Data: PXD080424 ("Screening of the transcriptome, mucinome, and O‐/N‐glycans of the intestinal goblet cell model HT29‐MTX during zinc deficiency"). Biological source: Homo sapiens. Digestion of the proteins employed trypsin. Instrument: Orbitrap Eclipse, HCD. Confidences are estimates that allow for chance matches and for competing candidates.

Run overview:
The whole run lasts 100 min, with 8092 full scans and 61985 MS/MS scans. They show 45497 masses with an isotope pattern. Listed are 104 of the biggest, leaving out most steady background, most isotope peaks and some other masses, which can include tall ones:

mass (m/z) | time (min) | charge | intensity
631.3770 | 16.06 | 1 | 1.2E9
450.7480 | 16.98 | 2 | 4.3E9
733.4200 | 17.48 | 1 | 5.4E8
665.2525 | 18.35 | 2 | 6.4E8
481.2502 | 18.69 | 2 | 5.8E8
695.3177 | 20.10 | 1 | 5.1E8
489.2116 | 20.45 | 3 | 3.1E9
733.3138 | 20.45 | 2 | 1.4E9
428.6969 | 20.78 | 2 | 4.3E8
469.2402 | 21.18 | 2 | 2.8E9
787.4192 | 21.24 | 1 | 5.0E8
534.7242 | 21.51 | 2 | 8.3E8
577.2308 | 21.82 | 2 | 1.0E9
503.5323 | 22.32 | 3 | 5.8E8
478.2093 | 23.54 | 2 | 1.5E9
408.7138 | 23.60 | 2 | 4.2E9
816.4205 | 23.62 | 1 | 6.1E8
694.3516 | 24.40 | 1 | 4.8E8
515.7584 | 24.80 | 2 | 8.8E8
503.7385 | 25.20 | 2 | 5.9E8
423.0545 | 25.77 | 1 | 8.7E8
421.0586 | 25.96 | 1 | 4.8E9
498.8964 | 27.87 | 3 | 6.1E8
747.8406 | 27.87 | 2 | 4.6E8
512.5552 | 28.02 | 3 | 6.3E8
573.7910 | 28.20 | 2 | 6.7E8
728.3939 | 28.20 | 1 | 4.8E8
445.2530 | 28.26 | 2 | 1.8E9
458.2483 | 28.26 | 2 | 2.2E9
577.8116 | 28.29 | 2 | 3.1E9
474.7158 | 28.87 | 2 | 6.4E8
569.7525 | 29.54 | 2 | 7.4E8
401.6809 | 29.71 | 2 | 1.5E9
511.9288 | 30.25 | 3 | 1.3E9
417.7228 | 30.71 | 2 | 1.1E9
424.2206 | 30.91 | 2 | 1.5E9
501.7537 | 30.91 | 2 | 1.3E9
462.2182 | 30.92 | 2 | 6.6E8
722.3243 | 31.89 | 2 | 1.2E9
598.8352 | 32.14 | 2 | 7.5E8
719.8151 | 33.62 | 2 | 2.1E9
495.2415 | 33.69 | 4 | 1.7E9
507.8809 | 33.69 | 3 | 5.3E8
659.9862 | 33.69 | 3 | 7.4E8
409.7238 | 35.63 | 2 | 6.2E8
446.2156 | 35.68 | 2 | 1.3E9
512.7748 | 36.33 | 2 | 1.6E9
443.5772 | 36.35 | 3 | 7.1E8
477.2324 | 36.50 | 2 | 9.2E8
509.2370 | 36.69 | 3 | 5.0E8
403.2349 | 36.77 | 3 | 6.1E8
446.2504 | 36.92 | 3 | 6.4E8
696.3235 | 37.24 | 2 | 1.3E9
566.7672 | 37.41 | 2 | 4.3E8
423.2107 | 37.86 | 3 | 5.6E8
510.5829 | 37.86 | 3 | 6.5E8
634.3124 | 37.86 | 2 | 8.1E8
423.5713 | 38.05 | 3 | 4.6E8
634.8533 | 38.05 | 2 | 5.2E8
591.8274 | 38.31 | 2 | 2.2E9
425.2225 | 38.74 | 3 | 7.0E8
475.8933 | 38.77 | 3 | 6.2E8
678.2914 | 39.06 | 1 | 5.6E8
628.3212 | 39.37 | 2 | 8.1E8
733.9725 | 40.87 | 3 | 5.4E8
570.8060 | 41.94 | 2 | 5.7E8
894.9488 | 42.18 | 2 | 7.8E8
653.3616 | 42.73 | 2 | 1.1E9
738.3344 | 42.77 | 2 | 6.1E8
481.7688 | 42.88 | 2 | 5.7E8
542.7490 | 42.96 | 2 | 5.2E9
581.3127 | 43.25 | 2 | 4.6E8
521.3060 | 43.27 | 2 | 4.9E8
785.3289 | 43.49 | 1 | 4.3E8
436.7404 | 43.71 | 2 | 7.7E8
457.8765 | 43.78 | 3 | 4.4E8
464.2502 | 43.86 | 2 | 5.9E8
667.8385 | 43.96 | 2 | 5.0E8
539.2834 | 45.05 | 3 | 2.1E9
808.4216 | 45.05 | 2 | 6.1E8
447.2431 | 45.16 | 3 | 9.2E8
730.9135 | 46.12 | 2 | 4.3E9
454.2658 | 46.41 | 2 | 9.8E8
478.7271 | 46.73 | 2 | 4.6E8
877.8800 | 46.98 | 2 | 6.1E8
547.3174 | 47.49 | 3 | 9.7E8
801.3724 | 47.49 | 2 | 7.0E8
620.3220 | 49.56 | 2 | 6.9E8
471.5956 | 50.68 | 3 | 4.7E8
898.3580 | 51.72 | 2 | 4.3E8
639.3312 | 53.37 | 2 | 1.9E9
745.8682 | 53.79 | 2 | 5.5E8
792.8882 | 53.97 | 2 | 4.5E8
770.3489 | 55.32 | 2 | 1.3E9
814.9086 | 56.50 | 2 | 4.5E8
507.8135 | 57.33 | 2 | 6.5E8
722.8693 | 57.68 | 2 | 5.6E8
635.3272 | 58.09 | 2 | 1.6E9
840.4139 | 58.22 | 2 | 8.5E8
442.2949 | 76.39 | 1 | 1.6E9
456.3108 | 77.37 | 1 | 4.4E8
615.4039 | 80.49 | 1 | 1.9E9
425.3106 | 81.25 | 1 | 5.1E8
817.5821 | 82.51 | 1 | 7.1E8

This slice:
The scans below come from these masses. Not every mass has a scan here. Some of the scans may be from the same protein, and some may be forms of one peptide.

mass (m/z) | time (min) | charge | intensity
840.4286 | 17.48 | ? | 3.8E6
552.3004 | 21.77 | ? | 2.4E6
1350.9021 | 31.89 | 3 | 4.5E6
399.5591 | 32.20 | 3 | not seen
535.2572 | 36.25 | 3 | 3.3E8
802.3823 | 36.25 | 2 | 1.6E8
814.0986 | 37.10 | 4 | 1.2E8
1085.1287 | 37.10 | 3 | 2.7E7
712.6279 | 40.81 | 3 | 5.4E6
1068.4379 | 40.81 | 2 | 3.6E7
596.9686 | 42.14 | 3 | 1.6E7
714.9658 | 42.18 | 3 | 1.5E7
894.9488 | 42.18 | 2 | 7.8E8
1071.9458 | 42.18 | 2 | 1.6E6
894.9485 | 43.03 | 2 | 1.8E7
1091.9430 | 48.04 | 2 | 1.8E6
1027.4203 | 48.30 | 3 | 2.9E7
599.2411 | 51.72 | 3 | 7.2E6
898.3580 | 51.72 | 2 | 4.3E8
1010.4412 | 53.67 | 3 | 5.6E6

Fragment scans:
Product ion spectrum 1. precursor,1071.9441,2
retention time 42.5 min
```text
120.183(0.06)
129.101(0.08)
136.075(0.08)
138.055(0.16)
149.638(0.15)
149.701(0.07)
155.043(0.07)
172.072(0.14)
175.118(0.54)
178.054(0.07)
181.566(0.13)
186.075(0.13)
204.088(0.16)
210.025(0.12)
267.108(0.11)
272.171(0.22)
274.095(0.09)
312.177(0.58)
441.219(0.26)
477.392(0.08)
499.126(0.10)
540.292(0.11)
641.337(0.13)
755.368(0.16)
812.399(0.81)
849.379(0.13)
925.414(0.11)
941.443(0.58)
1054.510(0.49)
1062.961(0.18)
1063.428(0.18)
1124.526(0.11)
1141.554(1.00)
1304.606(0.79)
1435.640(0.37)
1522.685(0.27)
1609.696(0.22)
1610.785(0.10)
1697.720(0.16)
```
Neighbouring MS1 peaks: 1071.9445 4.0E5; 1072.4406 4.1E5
Annotation:
136.08 imm. Y
172.07 int(GN)
175.12 y1
267.11 int(EH)
312.18 y2
441.22 y3
540.29 y4
641.34 y5
755.37 y6
812.40 y7
941.44 y8
1054.51 y9
1063.43 parent-17^2+
1124.53 y10-17
1141.55 y10
1304.61 y11
1435.64 y12
1522.69 y13
1609.70 y14
Peptide call: NC(cam)GDSSSMYSLEGNTVEHR
Certainty: 99%

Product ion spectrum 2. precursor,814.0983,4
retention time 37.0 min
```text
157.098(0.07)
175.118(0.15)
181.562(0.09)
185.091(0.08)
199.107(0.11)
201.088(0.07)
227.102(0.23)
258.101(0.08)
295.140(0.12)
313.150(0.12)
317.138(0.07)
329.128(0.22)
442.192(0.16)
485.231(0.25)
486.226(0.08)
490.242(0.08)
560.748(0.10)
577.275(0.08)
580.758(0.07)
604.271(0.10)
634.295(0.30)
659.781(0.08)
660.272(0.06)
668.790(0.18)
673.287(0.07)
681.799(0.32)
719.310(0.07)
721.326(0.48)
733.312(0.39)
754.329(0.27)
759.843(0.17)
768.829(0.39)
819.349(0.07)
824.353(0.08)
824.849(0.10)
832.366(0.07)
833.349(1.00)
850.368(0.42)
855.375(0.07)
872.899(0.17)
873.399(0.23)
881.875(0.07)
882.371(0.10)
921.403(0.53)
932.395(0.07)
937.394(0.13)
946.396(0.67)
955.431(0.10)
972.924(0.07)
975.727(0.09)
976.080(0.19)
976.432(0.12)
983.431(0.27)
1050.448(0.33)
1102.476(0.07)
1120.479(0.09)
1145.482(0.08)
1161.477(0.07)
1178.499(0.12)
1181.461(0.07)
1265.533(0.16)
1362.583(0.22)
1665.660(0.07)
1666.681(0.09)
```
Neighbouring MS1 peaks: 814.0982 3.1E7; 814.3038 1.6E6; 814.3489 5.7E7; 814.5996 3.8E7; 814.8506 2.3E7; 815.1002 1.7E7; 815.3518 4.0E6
Annotation:
157.10 int(PS-28)
175.12 y1
185.09 int(PS)
199.11 int(EP-28)
201.09 int(EA)
227.10 int(EP)
295.14 int(PSQ-18)
313.15 int(PSQ)
317.14 b2
329.13 int(C(cam)PA)
442.19 int(EPSQ)
485.23 b4
490.24 y3
560.75 b10^2+
577.28 y4
580.76 y10-18^2+
604.27 b11^2+
634.30 y5
659.78 b12-18^2+
660.27 b12-17^2+
668.79 b12^2+
673.29 y12-17^2+
681.80 y12^2+
721.33 y6
733.31 b13^2+
754.33 b7
768.83 b14^2+
824.35 b15-18^2+
824.85 b15-17^2+
832.37 y7-18
833.35 b15^2+
850.37 y7
855.38 b8
881.88 b16^2+
882.37 b16^2+ 13C
921.40 y8
937.39 b17-18^2+
946.40 b17^2+
983.43 b9
1050.45 y9
1102.48 b20^2+
1120.48 b10
1161.48 y10-17
1178.50 y10
1265.53 y11
1362.58 y12
1665.66 b15
Peptide call: RC(cam)PAPGDTQHSEEAEPEPSQEAESGSWER
Certainty: 99%

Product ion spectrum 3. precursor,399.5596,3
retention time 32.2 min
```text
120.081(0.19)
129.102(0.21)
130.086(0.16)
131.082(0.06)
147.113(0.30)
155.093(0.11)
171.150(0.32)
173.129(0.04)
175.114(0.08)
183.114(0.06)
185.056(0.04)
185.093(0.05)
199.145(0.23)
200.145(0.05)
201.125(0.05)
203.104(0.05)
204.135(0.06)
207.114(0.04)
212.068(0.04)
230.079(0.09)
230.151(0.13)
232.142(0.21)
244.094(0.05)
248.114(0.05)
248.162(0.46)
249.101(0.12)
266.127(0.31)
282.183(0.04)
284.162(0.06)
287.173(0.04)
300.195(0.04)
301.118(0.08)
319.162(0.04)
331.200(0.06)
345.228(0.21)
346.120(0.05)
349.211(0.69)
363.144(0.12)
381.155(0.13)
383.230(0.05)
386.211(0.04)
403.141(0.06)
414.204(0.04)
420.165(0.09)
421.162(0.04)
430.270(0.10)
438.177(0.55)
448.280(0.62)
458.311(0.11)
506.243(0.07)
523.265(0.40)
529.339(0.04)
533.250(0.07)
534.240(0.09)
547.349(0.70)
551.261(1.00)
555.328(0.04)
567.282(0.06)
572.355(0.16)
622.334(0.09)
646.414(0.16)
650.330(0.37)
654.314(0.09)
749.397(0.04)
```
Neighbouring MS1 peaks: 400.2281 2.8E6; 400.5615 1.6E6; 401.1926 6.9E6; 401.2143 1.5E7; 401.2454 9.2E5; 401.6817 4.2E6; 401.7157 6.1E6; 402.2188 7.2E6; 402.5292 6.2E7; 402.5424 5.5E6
Annotation:
129.10 y1-18
130.09 y1-17
147.11 y1
171.15 int(VV-28)
173.13 int(VT-28)
183.11 int(VT-18)
185.09 int(TT-18)
199.15 int(VV)
201.13 int(VT)
203.10 int(TT)
230.15 y2-18
244.09 int(QD)
248.11 b2-18
248.16 y2
249.10 b2-17
266.13 b2
282.18 int(VVT-18)
300.20 int(VVT)
301.12 int(QDG)
331.20 y3-18
349.21 y3
363.14 b3-18
381.16 b3
414.20 int(QDGL)
420.17 b4-18
430.27 y4-18
438.18 b4
448.28 y4
523.27 a5
529.34 y5-18
533.25 b5-18
534.24 b5-17
547.35 y5
551.26 b5
622.33 a6
646.41 y6
650.33 b6
749.40 b7
Peptide call: HQDGLVVVTTK
Certainty: 99%

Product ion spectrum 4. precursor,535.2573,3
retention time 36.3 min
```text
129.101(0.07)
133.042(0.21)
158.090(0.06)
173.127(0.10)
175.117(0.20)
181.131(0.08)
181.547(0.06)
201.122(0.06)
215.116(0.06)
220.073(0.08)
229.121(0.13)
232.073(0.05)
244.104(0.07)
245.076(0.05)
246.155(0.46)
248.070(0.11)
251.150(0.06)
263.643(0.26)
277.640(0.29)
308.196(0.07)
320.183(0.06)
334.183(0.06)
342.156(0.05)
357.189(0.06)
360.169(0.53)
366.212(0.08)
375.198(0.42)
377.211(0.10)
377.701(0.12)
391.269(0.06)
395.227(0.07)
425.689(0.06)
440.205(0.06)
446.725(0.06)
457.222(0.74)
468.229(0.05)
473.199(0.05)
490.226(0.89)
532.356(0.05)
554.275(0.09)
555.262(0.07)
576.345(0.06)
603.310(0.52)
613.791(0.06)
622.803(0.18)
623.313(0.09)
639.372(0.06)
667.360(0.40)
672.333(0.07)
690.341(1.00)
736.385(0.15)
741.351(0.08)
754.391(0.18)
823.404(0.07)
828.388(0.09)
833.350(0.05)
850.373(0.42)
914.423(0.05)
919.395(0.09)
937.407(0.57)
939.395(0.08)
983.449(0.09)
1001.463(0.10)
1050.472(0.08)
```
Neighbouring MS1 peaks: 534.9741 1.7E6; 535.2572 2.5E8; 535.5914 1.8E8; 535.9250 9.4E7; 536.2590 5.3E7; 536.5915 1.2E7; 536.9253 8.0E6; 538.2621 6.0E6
Annotation:
133.04 imm. C(cam)
158.09 y1-17
173.13 int(LS-28)
175.12 y1
201.12 int(LS)
220.07 int(SC(cam)-28)
232.07 int(AC(cam))
245.08 int(DE)
246.16 y2
248.07 int(SC(cam))
277.64 b5^2+
308.20 int(PPL)
334.18 b6^2+
342.16 b3-18
357.19 y3-18
360.17 b3
375.20 y3
377.70 b7^2+
395.23 int(PPLS)
425.69 y7^2+
457.22 b4
468.23 int(C(cam)PPL)
473.20 y4-17
490.23 y4
554.28 b5
555.26 int(PPLSC(cam))
603.31 y5
613.79 y11-18^2+
622.80 y11^2+
667.36 b6
672.33 y6-18
690.34 y6
736.39 b7-18
754.39 b7
833.35 y7-17
850.37 y7
914.42 b8
919.40 y8-18
937.41 y8
983.45 b9-18
1001.46 b9
Peptide call: KAC(cam)PPLSC(cam)SLDEAR
Certainty: 99%

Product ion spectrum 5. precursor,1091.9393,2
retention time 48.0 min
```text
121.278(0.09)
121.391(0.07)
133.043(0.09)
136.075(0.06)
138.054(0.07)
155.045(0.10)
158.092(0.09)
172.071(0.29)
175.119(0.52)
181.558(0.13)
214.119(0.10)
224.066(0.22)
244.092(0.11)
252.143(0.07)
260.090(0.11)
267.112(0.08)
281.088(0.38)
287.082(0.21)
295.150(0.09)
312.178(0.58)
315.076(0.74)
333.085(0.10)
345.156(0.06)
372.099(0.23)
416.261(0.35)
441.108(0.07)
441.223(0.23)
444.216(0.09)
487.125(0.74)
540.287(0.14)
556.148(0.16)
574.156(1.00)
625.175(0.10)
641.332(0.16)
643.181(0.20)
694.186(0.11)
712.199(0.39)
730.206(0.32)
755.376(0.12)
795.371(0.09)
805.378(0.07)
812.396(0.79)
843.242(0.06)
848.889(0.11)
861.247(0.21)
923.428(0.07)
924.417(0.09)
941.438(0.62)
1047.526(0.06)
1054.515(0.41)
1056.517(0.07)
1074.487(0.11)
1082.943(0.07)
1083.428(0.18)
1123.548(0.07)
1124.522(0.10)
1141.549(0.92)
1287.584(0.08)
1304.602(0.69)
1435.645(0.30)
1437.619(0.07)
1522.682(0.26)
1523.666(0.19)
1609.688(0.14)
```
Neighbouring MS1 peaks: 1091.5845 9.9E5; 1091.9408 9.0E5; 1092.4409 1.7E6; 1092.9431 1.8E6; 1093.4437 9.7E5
Compared with scan 1, this peptide measures about 39.99 Da heavier. Recurring here: scan 1's y6, y7, y8, y9, y10, y11, y12 and y13.
Annotation:
133.04 imm. C(cam)
136.08 imm. Y
155.05 b2
158.09 y1-17
172.07 int(GN)
175.12 y1
287.08 a3
295.15 y2-17
312.18 y2
315.08 b3
333.09 int(C(cam)GD)
372.10 b4
441.22 y3
487.13 b5
540.29 y4
556.15 b6-18
574.16 b6
641.33 y5
643.18 b7-18
730.21 b8-18
755.38 y6
795.37 y7-17
805.38 y14^2+
812.40 y7
848.89 y15^2+
861.25 b9-18
923.43 y8-18
924.42 y8-17
941.44 y8
1054.52 y9
1082.94 parent-18^2+
1083.43 parent-17^2+
1123.55 y10-18
1124.52 y10-17
1141.55 y10
1287.58 y11-17
1304.60 y11
1435.65 y12
1522.68 y13
Peptide call: GN(-nh3)C(cam)GDSSSMYSLEGNTVEHR
Certainty: 70%
Could also be: something unlisted, 30%

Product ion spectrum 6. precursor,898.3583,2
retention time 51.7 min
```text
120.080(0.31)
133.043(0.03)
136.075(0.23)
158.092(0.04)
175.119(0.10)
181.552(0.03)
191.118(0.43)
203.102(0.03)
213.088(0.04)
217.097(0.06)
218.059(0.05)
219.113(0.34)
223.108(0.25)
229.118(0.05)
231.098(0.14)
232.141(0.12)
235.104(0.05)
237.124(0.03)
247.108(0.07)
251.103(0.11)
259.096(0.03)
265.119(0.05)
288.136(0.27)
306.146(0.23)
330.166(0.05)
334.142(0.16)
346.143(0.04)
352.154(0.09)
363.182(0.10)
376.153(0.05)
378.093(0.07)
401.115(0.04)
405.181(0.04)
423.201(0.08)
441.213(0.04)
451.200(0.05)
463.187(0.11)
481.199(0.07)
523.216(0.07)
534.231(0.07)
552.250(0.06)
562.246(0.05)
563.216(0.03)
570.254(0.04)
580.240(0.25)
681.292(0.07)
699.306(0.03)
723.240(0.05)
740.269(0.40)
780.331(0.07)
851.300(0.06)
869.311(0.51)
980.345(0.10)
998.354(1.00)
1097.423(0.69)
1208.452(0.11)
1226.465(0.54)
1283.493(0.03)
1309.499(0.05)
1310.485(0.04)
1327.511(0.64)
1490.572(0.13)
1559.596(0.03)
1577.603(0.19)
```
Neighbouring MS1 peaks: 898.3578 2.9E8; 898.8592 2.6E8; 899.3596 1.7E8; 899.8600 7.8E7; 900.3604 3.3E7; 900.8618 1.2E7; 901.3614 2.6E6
Annotation:
120.08 imm. F
133.04 imm. C(cam)
136.08 imm. Y
158.09 y1-17
175.12 y1
191.12 a2
203.10 int(TE-28)
213.09 int(TE-18)
218.06 int(C(cam)G)
219.11 b2
223.11 int(SY-28)
229.12 int(EV)
231.10 int(TE)
232.14 y2
237.12 int(YT-28)
247.11 int(YT-18)
251.10 int(SY)
259.10 int(EE)
265.12 int(YT)
288.14 b3-18
306.15 b3
330.17 int(TEV)
334.14 int(SYT-18)
352.15 int(SYT)
363.18 y3
378.09 int(C(cam)GC(cam))
451.20 b4-18
523.22 y4
552.25 b5-18
563.22 y5-17
570.25 b5
580.24 y5
681.29 b6-18
699.31 b6
723.24 y6-17
740.27 y6
851.30 y7-18
869.31 y7
980.35 y8-18
998.35 y8
1097.42 y9
1208.45 y10-18
1226.47 y10
1309.50 y11-18
1310.49 y11-17
1327.51 y11
1490.57 y12
1559.60 y13-18
1577.60 y13
Peptide call: AFSYTEVEEC(cam)GC(cam)MGR
Certainty: 99%

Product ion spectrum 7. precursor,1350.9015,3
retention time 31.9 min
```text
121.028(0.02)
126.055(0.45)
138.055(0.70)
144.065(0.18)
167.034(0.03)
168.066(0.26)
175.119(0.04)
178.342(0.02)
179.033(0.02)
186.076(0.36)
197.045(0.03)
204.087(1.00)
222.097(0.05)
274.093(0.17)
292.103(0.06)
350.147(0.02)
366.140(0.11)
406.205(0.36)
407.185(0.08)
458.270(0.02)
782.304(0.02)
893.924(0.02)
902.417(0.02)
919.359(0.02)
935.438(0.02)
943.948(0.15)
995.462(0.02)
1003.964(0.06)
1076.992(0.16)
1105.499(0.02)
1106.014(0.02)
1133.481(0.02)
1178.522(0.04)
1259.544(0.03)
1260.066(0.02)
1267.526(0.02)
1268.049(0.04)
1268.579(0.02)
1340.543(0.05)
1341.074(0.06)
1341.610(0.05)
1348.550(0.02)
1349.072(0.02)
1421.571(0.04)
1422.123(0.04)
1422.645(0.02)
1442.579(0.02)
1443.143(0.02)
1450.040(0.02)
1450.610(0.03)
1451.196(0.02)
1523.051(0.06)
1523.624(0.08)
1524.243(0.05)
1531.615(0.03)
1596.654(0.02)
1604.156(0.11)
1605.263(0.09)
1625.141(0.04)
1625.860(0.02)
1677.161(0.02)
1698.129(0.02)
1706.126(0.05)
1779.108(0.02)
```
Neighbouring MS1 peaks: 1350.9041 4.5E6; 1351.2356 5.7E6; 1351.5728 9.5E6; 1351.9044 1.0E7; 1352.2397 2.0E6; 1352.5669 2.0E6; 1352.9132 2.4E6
Annotation: nothing assigned
Peptide call: unassigned

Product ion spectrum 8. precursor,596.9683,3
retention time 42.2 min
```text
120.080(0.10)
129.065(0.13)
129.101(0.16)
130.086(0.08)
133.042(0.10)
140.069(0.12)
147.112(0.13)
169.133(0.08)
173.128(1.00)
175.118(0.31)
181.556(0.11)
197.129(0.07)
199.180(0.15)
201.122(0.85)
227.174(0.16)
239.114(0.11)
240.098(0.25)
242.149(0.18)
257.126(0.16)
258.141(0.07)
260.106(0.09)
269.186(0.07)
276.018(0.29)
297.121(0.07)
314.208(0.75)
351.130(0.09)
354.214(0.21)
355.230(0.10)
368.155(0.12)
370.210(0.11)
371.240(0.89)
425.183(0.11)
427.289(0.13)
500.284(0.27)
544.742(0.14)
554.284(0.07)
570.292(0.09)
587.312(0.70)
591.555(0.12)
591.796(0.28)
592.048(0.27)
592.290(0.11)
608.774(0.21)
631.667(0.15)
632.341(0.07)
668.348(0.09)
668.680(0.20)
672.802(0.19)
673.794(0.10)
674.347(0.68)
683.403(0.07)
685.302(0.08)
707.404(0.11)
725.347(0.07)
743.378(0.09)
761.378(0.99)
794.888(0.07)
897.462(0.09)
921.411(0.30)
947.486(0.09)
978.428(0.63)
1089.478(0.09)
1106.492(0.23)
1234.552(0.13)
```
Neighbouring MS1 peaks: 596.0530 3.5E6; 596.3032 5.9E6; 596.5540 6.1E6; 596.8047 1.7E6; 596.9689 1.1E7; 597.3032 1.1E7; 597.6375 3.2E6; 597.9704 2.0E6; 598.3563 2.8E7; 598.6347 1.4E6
Annotation:
133.04 imm. C(cam)
169.13 int(PV-28)
173.13 a2
175.12 y1
197.13 int(PV)
199.18 int(LI-28)
201.12 b2
227.17 int(LI)
242.15 int(IQ)
257.13 int(QQ)
314.21 b3
354.21 y3-17
370.21 int(IQQ)
371.24 y3
427.29 b4
500.28 y4
544.74 y10-18^2+
570.29 y5-17
587.31 y5
608.77 y11-18^2+
672.80 y12-18^2+
674.35 y6
683.40 b6
743.38 y7-18
761.38 y7
794.89 y14^2+
921.41 y8
978.43 y9
1089.48 y10-17
1106.49 y10
1234.55 y11
Peptide call: SLIIQQQGC(cam)SSSEPVR
Certainty: 99%

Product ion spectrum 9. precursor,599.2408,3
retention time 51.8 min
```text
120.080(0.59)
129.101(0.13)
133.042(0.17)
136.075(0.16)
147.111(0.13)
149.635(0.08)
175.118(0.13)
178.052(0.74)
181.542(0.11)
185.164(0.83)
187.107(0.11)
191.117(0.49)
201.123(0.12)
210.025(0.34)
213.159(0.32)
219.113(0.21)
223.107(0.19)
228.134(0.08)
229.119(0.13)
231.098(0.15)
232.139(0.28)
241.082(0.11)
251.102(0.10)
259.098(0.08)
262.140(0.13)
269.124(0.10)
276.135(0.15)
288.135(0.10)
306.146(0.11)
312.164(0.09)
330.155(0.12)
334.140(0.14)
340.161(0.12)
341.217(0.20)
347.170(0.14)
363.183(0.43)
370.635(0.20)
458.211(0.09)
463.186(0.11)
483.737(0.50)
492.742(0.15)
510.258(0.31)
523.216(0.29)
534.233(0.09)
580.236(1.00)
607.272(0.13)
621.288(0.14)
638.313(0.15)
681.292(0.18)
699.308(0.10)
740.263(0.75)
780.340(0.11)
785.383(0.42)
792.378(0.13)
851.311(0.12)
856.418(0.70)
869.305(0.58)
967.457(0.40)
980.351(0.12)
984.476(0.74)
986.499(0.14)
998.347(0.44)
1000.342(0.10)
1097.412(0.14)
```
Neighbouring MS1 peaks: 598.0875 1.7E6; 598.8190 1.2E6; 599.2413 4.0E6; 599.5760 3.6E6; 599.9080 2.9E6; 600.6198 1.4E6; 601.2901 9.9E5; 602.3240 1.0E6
Same neutral mass as scan 6, in a different charge state and at about the same time. The peaks in common include that scan's y2, y3, y4, y5, y6, y7, y8 and y9.
Annotation:
120.08 imm. F
133.04 imm. C(cam)
136.08 imm. Y
175.12 y1
191.12 a2
201.12 int(EV-28)
219.11 b2
223.11 int(SY-28)
229.12 int(EV)
231.10 int(TE)
232.14 y2
251.10 int(SY)
288.14 b3-18
306.15 b3
363.18 y3
370.64 y6^2+
523.22 y4
580.24 y5
681.29 b6-18
699.31 b6
740.26 y6
851.31 y7-18
869.31 y7
980.35 y8-18
998.35 y8
1097.41 y9
Peptide call: AFSYTEVEEC(cam)GC(cam)MGR
Certainty: 99%
Likely also present: LVQAFQFTDK/2 at m/z 598.82, with y1 147.11, b2 213.16, y2 262.14, b3 341.22, y4 510.26, y5 638.31, y6 785.38, y7 856.42, y8 984.48

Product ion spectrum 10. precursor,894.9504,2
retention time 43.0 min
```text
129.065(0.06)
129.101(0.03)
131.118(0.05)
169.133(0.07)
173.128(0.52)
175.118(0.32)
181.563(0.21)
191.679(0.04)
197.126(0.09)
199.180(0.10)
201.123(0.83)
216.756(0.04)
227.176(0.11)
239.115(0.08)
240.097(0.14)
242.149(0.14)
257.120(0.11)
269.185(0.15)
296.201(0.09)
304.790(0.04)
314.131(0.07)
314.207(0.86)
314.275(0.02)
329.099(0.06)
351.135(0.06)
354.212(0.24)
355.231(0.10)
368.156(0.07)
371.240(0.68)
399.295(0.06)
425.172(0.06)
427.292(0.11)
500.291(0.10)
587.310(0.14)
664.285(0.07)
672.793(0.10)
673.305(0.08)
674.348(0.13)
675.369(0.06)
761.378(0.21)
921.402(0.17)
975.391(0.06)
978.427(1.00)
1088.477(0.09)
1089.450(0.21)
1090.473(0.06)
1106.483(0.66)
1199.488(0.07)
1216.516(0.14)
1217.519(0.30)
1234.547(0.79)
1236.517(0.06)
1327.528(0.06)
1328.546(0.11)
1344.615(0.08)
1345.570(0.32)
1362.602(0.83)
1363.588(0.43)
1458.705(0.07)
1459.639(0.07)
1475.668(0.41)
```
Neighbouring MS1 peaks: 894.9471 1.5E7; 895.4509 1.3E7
The same neutral mass as scan 8, in a different charge state. Shared peaks include scan 8's y4, y5, y6, y7, y8, y9, y10 and y11.
Annotation:
169.13 int(PV-28)
173.13 a2
175.12 y1
197.13 int(PV)
199.18 int(LI-28)
201.12 b2
227.18 int(LI)
242.15 int(IQ)
296.20 b3-18
314.13 int(SEP)
314.21 b3
354.21 y3-17
355.23 int(IIQ)
371.24 y3
399.30 a4
427.29 b4
500.29 y4
587.31 y5
672.79 y12-18^2+
673.31 y12-17^2+
674.35 y6
761.38 y7
921.40 y8
978.43 y9
1088.48 y10-18
1089.45 y10-17
1106.48 y10
1216.52 y11-18
1217.52 y11-17
1234.55 y11
1344.62 y12-18
1345.57 y12-17
1362.60 y12
1475.67 y13
Peptide call: SLIIQQQGC(cam)SSSEPVR
Certainty: 99%

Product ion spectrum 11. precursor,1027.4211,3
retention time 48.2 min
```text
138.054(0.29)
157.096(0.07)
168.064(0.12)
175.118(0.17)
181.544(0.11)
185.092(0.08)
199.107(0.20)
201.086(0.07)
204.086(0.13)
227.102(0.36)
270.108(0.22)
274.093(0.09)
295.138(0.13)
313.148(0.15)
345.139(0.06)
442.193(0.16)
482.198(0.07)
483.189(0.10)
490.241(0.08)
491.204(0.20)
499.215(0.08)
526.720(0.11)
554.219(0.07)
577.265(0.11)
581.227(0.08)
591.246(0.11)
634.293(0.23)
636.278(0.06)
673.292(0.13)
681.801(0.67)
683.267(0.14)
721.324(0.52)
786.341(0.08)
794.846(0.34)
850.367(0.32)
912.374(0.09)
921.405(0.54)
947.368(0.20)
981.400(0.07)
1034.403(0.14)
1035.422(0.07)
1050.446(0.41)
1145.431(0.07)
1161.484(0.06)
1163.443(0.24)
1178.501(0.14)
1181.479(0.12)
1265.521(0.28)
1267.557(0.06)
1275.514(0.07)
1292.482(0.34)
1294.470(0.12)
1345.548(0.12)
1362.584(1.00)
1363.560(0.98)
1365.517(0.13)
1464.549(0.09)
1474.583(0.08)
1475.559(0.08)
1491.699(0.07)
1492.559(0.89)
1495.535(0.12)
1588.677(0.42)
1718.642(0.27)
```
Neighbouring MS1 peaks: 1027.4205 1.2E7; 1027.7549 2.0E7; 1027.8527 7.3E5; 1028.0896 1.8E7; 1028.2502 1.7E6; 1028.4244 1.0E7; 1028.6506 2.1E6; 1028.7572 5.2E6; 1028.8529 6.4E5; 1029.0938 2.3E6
Compared with scan 2, the neutral mass is about 173.12 Da lighter. The peaks in common include that scan's y6, y7, y8, y9, y10, y11, y12 and y12^2+. Shifted by that mass: scan 2's b10 to 947.37 (b9 here), b15 to 1492.56 (b14 here).
Annotation:
157.10 int(PS-28)
175.12 y1
185.09 int(PS)
199.11 int(EP-28)
201.09 int(EA)
227.10 int(EP)
270.11 int(PGD)
295.14 int(PSQ-18)
313.15 int(PSQ)
345.14 int(DTQ)
442.19 int(EPSQ)
482.20 int(DTQH)
490.24 y3
499.22 int(PGDTQ)
577.27 y4
634.29 y5
673.29 y12-17^2+
681.80 y12^2+
721.32 y6
786.34 y14-17^2+
794.85 y14^2+
850.37 y7
921.41 y8
947.37 b9
1034.40 b10
1050.45 y9
1145.43 b11-18
1161.48 y10-17
1163.44 b11
1178.50 y10
1265.52 y11
1292.48 b12
1345.55 y12-17
1362.58 y12
1475.56 b14-17
1492.56 b14
1588.68 y14
1718.64 b16
Peptide call: C(pyrocam)PAPGDTQHSEEAEPEPSQEAESGSWER
Certainty: 60%
Could also be: something unlisted, 40%

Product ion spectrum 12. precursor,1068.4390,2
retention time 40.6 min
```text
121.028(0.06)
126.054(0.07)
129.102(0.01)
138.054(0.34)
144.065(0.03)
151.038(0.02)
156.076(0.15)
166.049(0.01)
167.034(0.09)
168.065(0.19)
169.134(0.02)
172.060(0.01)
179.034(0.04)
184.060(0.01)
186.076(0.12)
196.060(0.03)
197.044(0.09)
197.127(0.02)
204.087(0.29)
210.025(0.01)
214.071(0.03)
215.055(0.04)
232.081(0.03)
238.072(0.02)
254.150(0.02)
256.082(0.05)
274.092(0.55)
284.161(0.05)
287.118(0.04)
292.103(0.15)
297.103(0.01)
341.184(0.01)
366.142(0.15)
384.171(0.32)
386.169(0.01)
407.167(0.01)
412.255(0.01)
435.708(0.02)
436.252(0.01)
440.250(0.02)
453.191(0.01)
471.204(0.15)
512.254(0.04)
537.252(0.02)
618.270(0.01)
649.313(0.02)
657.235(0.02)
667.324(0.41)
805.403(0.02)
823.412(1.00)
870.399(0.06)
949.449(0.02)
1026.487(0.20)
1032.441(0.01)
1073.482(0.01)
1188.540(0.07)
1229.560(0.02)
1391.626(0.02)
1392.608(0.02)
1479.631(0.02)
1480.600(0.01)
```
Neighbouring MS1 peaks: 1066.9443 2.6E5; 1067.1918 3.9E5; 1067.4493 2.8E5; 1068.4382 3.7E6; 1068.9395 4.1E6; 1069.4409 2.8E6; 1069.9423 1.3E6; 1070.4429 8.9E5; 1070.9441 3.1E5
Annotation:
129.10 a2
138.05 ox HexNAc fragment
144.07 ox HexNAc fragment
156.08 y1
168.07 ox HexNAc-2H2O
169.13 int(VP-28)
186.08 ox HexNAc-H2O
197.13 int(VP)
204.09 ox HexNAc
254.15 b3
274.09 ox NeuAc-H2O
284.16 int(PVS)
287.12 y2
292.10 ox NeuAc
366.14 ox HexHexNAc
384.17 y3
412.26 a5
440.25 b5
453.19 y4-18
471.20 y4
512.25 int(PVSPM)
649.31 y6-18
657.24 ox HexHexNAcNeuAc
667.32 y6
823.41 Y0
1026.49 Y1
Peptide call: GVPVS(O-HexNAc2Hex2NeuAc2)PMH
Certainty: 90%

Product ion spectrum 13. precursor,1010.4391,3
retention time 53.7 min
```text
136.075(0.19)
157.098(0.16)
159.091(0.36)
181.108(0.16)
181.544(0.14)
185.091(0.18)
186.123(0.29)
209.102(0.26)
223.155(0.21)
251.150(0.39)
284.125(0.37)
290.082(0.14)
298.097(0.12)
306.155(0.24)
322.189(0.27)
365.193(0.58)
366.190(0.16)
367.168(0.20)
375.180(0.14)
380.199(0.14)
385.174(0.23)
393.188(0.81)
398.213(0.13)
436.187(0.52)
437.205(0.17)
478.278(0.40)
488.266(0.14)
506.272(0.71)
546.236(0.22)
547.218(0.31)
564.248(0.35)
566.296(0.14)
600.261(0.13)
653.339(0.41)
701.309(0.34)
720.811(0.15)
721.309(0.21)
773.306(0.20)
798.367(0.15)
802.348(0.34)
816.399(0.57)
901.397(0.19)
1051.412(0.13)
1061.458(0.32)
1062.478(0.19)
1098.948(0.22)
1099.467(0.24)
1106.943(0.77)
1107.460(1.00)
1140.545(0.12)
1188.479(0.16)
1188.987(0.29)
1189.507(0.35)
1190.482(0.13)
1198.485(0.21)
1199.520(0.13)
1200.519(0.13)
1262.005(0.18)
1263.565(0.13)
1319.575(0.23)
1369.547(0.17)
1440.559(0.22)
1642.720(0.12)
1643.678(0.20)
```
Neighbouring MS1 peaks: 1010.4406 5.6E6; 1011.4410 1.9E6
Annotation:
136.08 imm. Y
157.10 a2
159.09 imm. W
181.11 int(AH-28)
185.09 b2
209.10 int(AH)
223.16 int(HL-28)
251.15 int(HL)
284.13 int(PGE)
290.08 int(C(cam)E)
298.10 int(HC(cam))
306.16 int(PAH)
322.19 int(AHL)
365.19 a4
375.18 b4-18
385.17 int(PGET)
393.19 b4
436.19 y3
478.28 a5
488.27 b5-18
506.27 b5
546.24 y4-18
547.22 y4-17
564.25 y4
653.34 b6
701.31 y5
721.31 y12^2+
802.35 y6
816.40 b7
1061.46 y8
1098.95 y19-17^2+
1107.46 y19^2+
1188.99 y20^2+
1198.49 y9
1643.68 y14
Peptide call: SPAHLFYPGETWSDAGN(deam)HC(cam)VTHQC(cam)EK
Certainty: 75%
Could also be: something unlisted, 25%

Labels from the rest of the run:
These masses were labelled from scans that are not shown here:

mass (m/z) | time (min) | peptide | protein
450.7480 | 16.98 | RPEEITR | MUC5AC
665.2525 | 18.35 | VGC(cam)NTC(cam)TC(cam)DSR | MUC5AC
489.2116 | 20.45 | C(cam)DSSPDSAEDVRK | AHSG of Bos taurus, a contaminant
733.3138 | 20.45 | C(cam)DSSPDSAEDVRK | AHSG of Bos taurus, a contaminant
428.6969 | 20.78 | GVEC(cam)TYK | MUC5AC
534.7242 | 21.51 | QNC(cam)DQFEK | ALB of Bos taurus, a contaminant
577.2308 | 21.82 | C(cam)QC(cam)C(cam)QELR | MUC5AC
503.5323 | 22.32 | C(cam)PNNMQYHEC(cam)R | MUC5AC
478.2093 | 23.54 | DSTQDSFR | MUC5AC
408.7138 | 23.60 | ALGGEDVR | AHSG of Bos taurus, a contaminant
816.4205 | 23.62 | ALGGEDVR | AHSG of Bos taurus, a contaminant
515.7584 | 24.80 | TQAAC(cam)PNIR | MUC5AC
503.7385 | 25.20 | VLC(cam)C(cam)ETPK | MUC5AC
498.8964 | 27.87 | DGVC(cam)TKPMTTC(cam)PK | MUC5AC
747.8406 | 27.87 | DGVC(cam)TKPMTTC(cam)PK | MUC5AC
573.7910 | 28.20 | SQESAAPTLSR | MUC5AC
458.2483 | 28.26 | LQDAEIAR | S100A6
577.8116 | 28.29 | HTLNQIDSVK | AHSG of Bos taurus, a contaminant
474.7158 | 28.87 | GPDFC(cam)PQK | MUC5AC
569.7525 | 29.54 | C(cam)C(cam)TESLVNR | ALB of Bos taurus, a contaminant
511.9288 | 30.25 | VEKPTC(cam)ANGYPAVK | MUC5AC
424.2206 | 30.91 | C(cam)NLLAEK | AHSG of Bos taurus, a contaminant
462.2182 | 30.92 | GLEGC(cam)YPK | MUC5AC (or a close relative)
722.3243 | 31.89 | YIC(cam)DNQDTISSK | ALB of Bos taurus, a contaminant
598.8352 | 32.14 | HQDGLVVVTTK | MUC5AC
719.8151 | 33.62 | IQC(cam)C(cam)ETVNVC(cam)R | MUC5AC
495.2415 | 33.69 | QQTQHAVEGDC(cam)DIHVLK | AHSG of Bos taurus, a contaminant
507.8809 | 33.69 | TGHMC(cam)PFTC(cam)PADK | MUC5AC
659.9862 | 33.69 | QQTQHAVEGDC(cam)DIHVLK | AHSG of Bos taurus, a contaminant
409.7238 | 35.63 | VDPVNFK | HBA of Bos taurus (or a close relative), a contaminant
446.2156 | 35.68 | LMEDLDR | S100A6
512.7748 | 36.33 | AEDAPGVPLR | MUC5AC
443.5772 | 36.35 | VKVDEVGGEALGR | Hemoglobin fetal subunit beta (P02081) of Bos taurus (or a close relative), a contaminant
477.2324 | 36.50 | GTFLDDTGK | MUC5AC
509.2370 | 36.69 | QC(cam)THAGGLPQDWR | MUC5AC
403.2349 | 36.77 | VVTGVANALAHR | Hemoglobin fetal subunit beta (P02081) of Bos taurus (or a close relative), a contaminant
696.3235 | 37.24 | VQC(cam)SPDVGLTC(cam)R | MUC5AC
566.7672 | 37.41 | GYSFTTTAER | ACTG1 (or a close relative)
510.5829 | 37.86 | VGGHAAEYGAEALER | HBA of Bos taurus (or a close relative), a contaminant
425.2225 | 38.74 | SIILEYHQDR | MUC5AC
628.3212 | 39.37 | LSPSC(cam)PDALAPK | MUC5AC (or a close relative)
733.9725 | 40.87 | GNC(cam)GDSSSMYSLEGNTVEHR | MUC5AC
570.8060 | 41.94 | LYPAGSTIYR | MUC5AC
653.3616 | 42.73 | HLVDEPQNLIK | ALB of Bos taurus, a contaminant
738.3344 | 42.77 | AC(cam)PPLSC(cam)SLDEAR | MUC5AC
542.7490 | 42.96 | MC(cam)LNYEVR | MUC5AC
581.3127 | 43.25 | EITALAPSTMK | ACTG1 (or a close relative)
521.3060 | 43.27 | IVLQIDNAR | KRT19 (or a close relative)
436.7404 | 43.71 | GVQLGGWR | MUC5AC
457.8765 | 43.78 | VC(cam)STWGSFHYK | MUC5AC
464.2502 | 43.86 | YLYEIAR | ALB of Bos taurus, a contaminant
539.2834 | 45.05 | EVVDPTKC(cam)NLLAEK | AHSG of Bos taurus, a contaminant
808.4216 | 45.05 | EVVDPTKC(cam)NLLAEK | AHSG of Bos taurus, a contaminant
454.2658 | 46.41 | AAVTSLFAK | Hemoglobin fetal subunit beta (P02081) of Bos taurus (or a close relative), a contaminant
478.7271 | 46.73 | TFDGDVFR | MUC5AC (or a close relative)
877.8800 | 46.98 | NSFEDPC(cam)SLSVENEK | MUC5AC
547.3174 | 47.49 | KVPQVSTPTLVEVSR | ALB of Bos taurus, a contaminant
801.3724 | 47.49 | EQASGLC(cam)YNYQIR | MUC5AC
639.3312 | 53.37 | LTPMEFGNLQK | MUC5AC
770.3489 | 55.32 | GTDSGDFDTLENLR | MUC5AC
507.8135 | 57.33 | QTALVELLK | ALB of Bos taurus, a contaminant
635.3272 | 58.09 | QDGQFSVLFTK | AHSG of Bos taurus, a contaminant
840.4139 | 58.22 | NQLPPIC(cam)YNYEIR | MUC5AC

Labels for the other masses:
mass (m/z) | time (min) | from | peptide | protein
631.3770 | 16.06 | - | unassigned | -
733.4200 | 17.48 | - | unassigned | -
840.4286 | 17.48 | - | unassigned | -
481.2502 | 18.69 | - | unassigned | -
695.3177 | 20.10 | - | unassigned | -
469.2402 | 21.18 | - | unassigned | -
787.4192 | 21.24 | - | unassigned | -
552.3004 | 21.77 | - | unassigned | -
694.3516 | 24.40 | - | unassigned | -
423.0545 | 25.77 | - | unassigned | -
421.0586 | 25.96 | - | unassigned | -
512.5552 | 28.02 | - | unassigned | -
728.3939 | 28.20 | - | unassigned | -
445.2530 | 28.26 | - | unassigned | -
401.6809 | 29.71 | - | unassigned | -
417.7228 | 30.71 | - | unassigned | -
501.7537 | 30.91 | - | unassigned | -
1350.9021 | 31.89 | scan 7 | unassigned | -
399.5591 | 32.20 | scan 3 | HQDGLVVVTTK | MUC5AC
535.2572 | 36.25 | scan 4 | KAC(cam)PPLSC(cam)SLDEAR | MUC5AC
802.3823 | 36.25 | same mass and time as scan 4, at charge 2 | KAC(cam)PPLSC(cam)SLDEAR | MUC5AC
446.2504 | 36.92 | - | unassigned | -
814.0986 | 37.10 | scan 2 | RC(cam)PAPGDTQHSEEAEPEPSQEAESGSWER | MUC5AC
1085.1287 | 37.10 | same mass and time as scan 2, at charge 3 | RC(cam)PAPGDTQHSEEAEPEPSQEAESGSWER | MUC5AC
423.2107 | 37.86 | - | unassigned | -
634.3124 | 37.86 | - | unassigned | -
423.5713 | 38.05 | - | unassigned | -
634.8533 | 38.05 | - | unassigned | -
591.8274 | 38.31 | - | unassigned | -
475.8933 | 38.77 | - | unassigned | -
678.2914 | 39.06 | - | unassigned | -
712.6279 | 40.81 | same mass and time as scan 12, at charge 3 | GVPVS(O-HexNAc2Hex2NeuAc2)PMH | MUC5AC
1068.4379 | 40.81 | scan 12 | GVPVS(O-HexNAc2Hex2NeuAc2)PMH | MUC5AC
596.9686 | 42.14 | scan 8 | SLIIQQQGC(cam)SSSEPVR | MUC5AC
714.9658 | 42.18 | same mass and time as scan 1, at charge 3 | NC(cam)GDSSSMYSLEGNTVEHR | MUC5AC
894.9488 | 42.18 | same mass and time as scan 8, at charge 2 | SLIIQQQGC(cam)SSSEPVR | MUC5AC
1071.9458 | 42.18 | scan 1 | NC(cam)GDSSSMYSLEGNTVEHR | MUC5AC
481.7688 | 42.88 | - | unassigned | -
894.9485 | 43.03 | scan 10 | SLIIQQQGC(cam)SSSEPVR | MUC5AC
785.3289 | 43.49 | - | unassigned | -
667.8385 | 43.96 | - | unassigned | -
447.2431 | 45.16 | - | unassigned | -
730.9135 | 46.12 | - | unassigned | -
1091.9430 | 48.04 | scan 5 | GN(-nh3)C(cam)GDSSSMYSLEGNTVEHR (uncertain) | MUC5AC, if the peptide is right
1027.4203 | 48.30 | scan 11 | C(pyrocam)PAPGDTQHSEEAEPEPSQEAESGSWER (uncertain) | MUC5AC, if the peptide is right
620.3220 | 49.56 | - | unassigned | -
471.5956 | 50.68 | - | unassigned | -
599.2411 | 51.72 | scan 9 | AFSYTEVEEC(cam)GC(cam)MGR | MUC5AC
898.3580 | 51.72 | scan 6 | AFSYTEVEEC(cam)GC(cam)MGR | MUC5AC
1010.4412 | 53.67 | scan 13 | SPAHLFYPGETWSDAGN(deam)HC(cam)VTHQC(cam)EK (uncertain) | MUC5AC, if the peptide is right
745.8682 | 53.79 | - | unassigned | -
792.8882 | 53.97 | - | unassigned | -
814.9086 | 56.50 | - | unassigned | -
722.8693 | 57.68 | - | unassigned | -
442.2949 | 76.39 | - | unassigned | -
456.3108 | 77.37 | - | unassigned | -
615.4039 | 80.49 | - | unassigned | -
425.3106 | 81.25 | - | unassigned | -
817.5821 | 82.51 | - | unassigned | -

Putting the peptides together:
- Scans 1, 2, 3, 4, 6, 8, 9, 10 and 12: 7 peptides of Mucin-5AC (MUC5AC, P98088). These scans cover residues 5485-5509, 5538-5553, 5560-5578 and 5603-5654 of its 5654 residues. Scans 5, 11 and 13 may belong here too.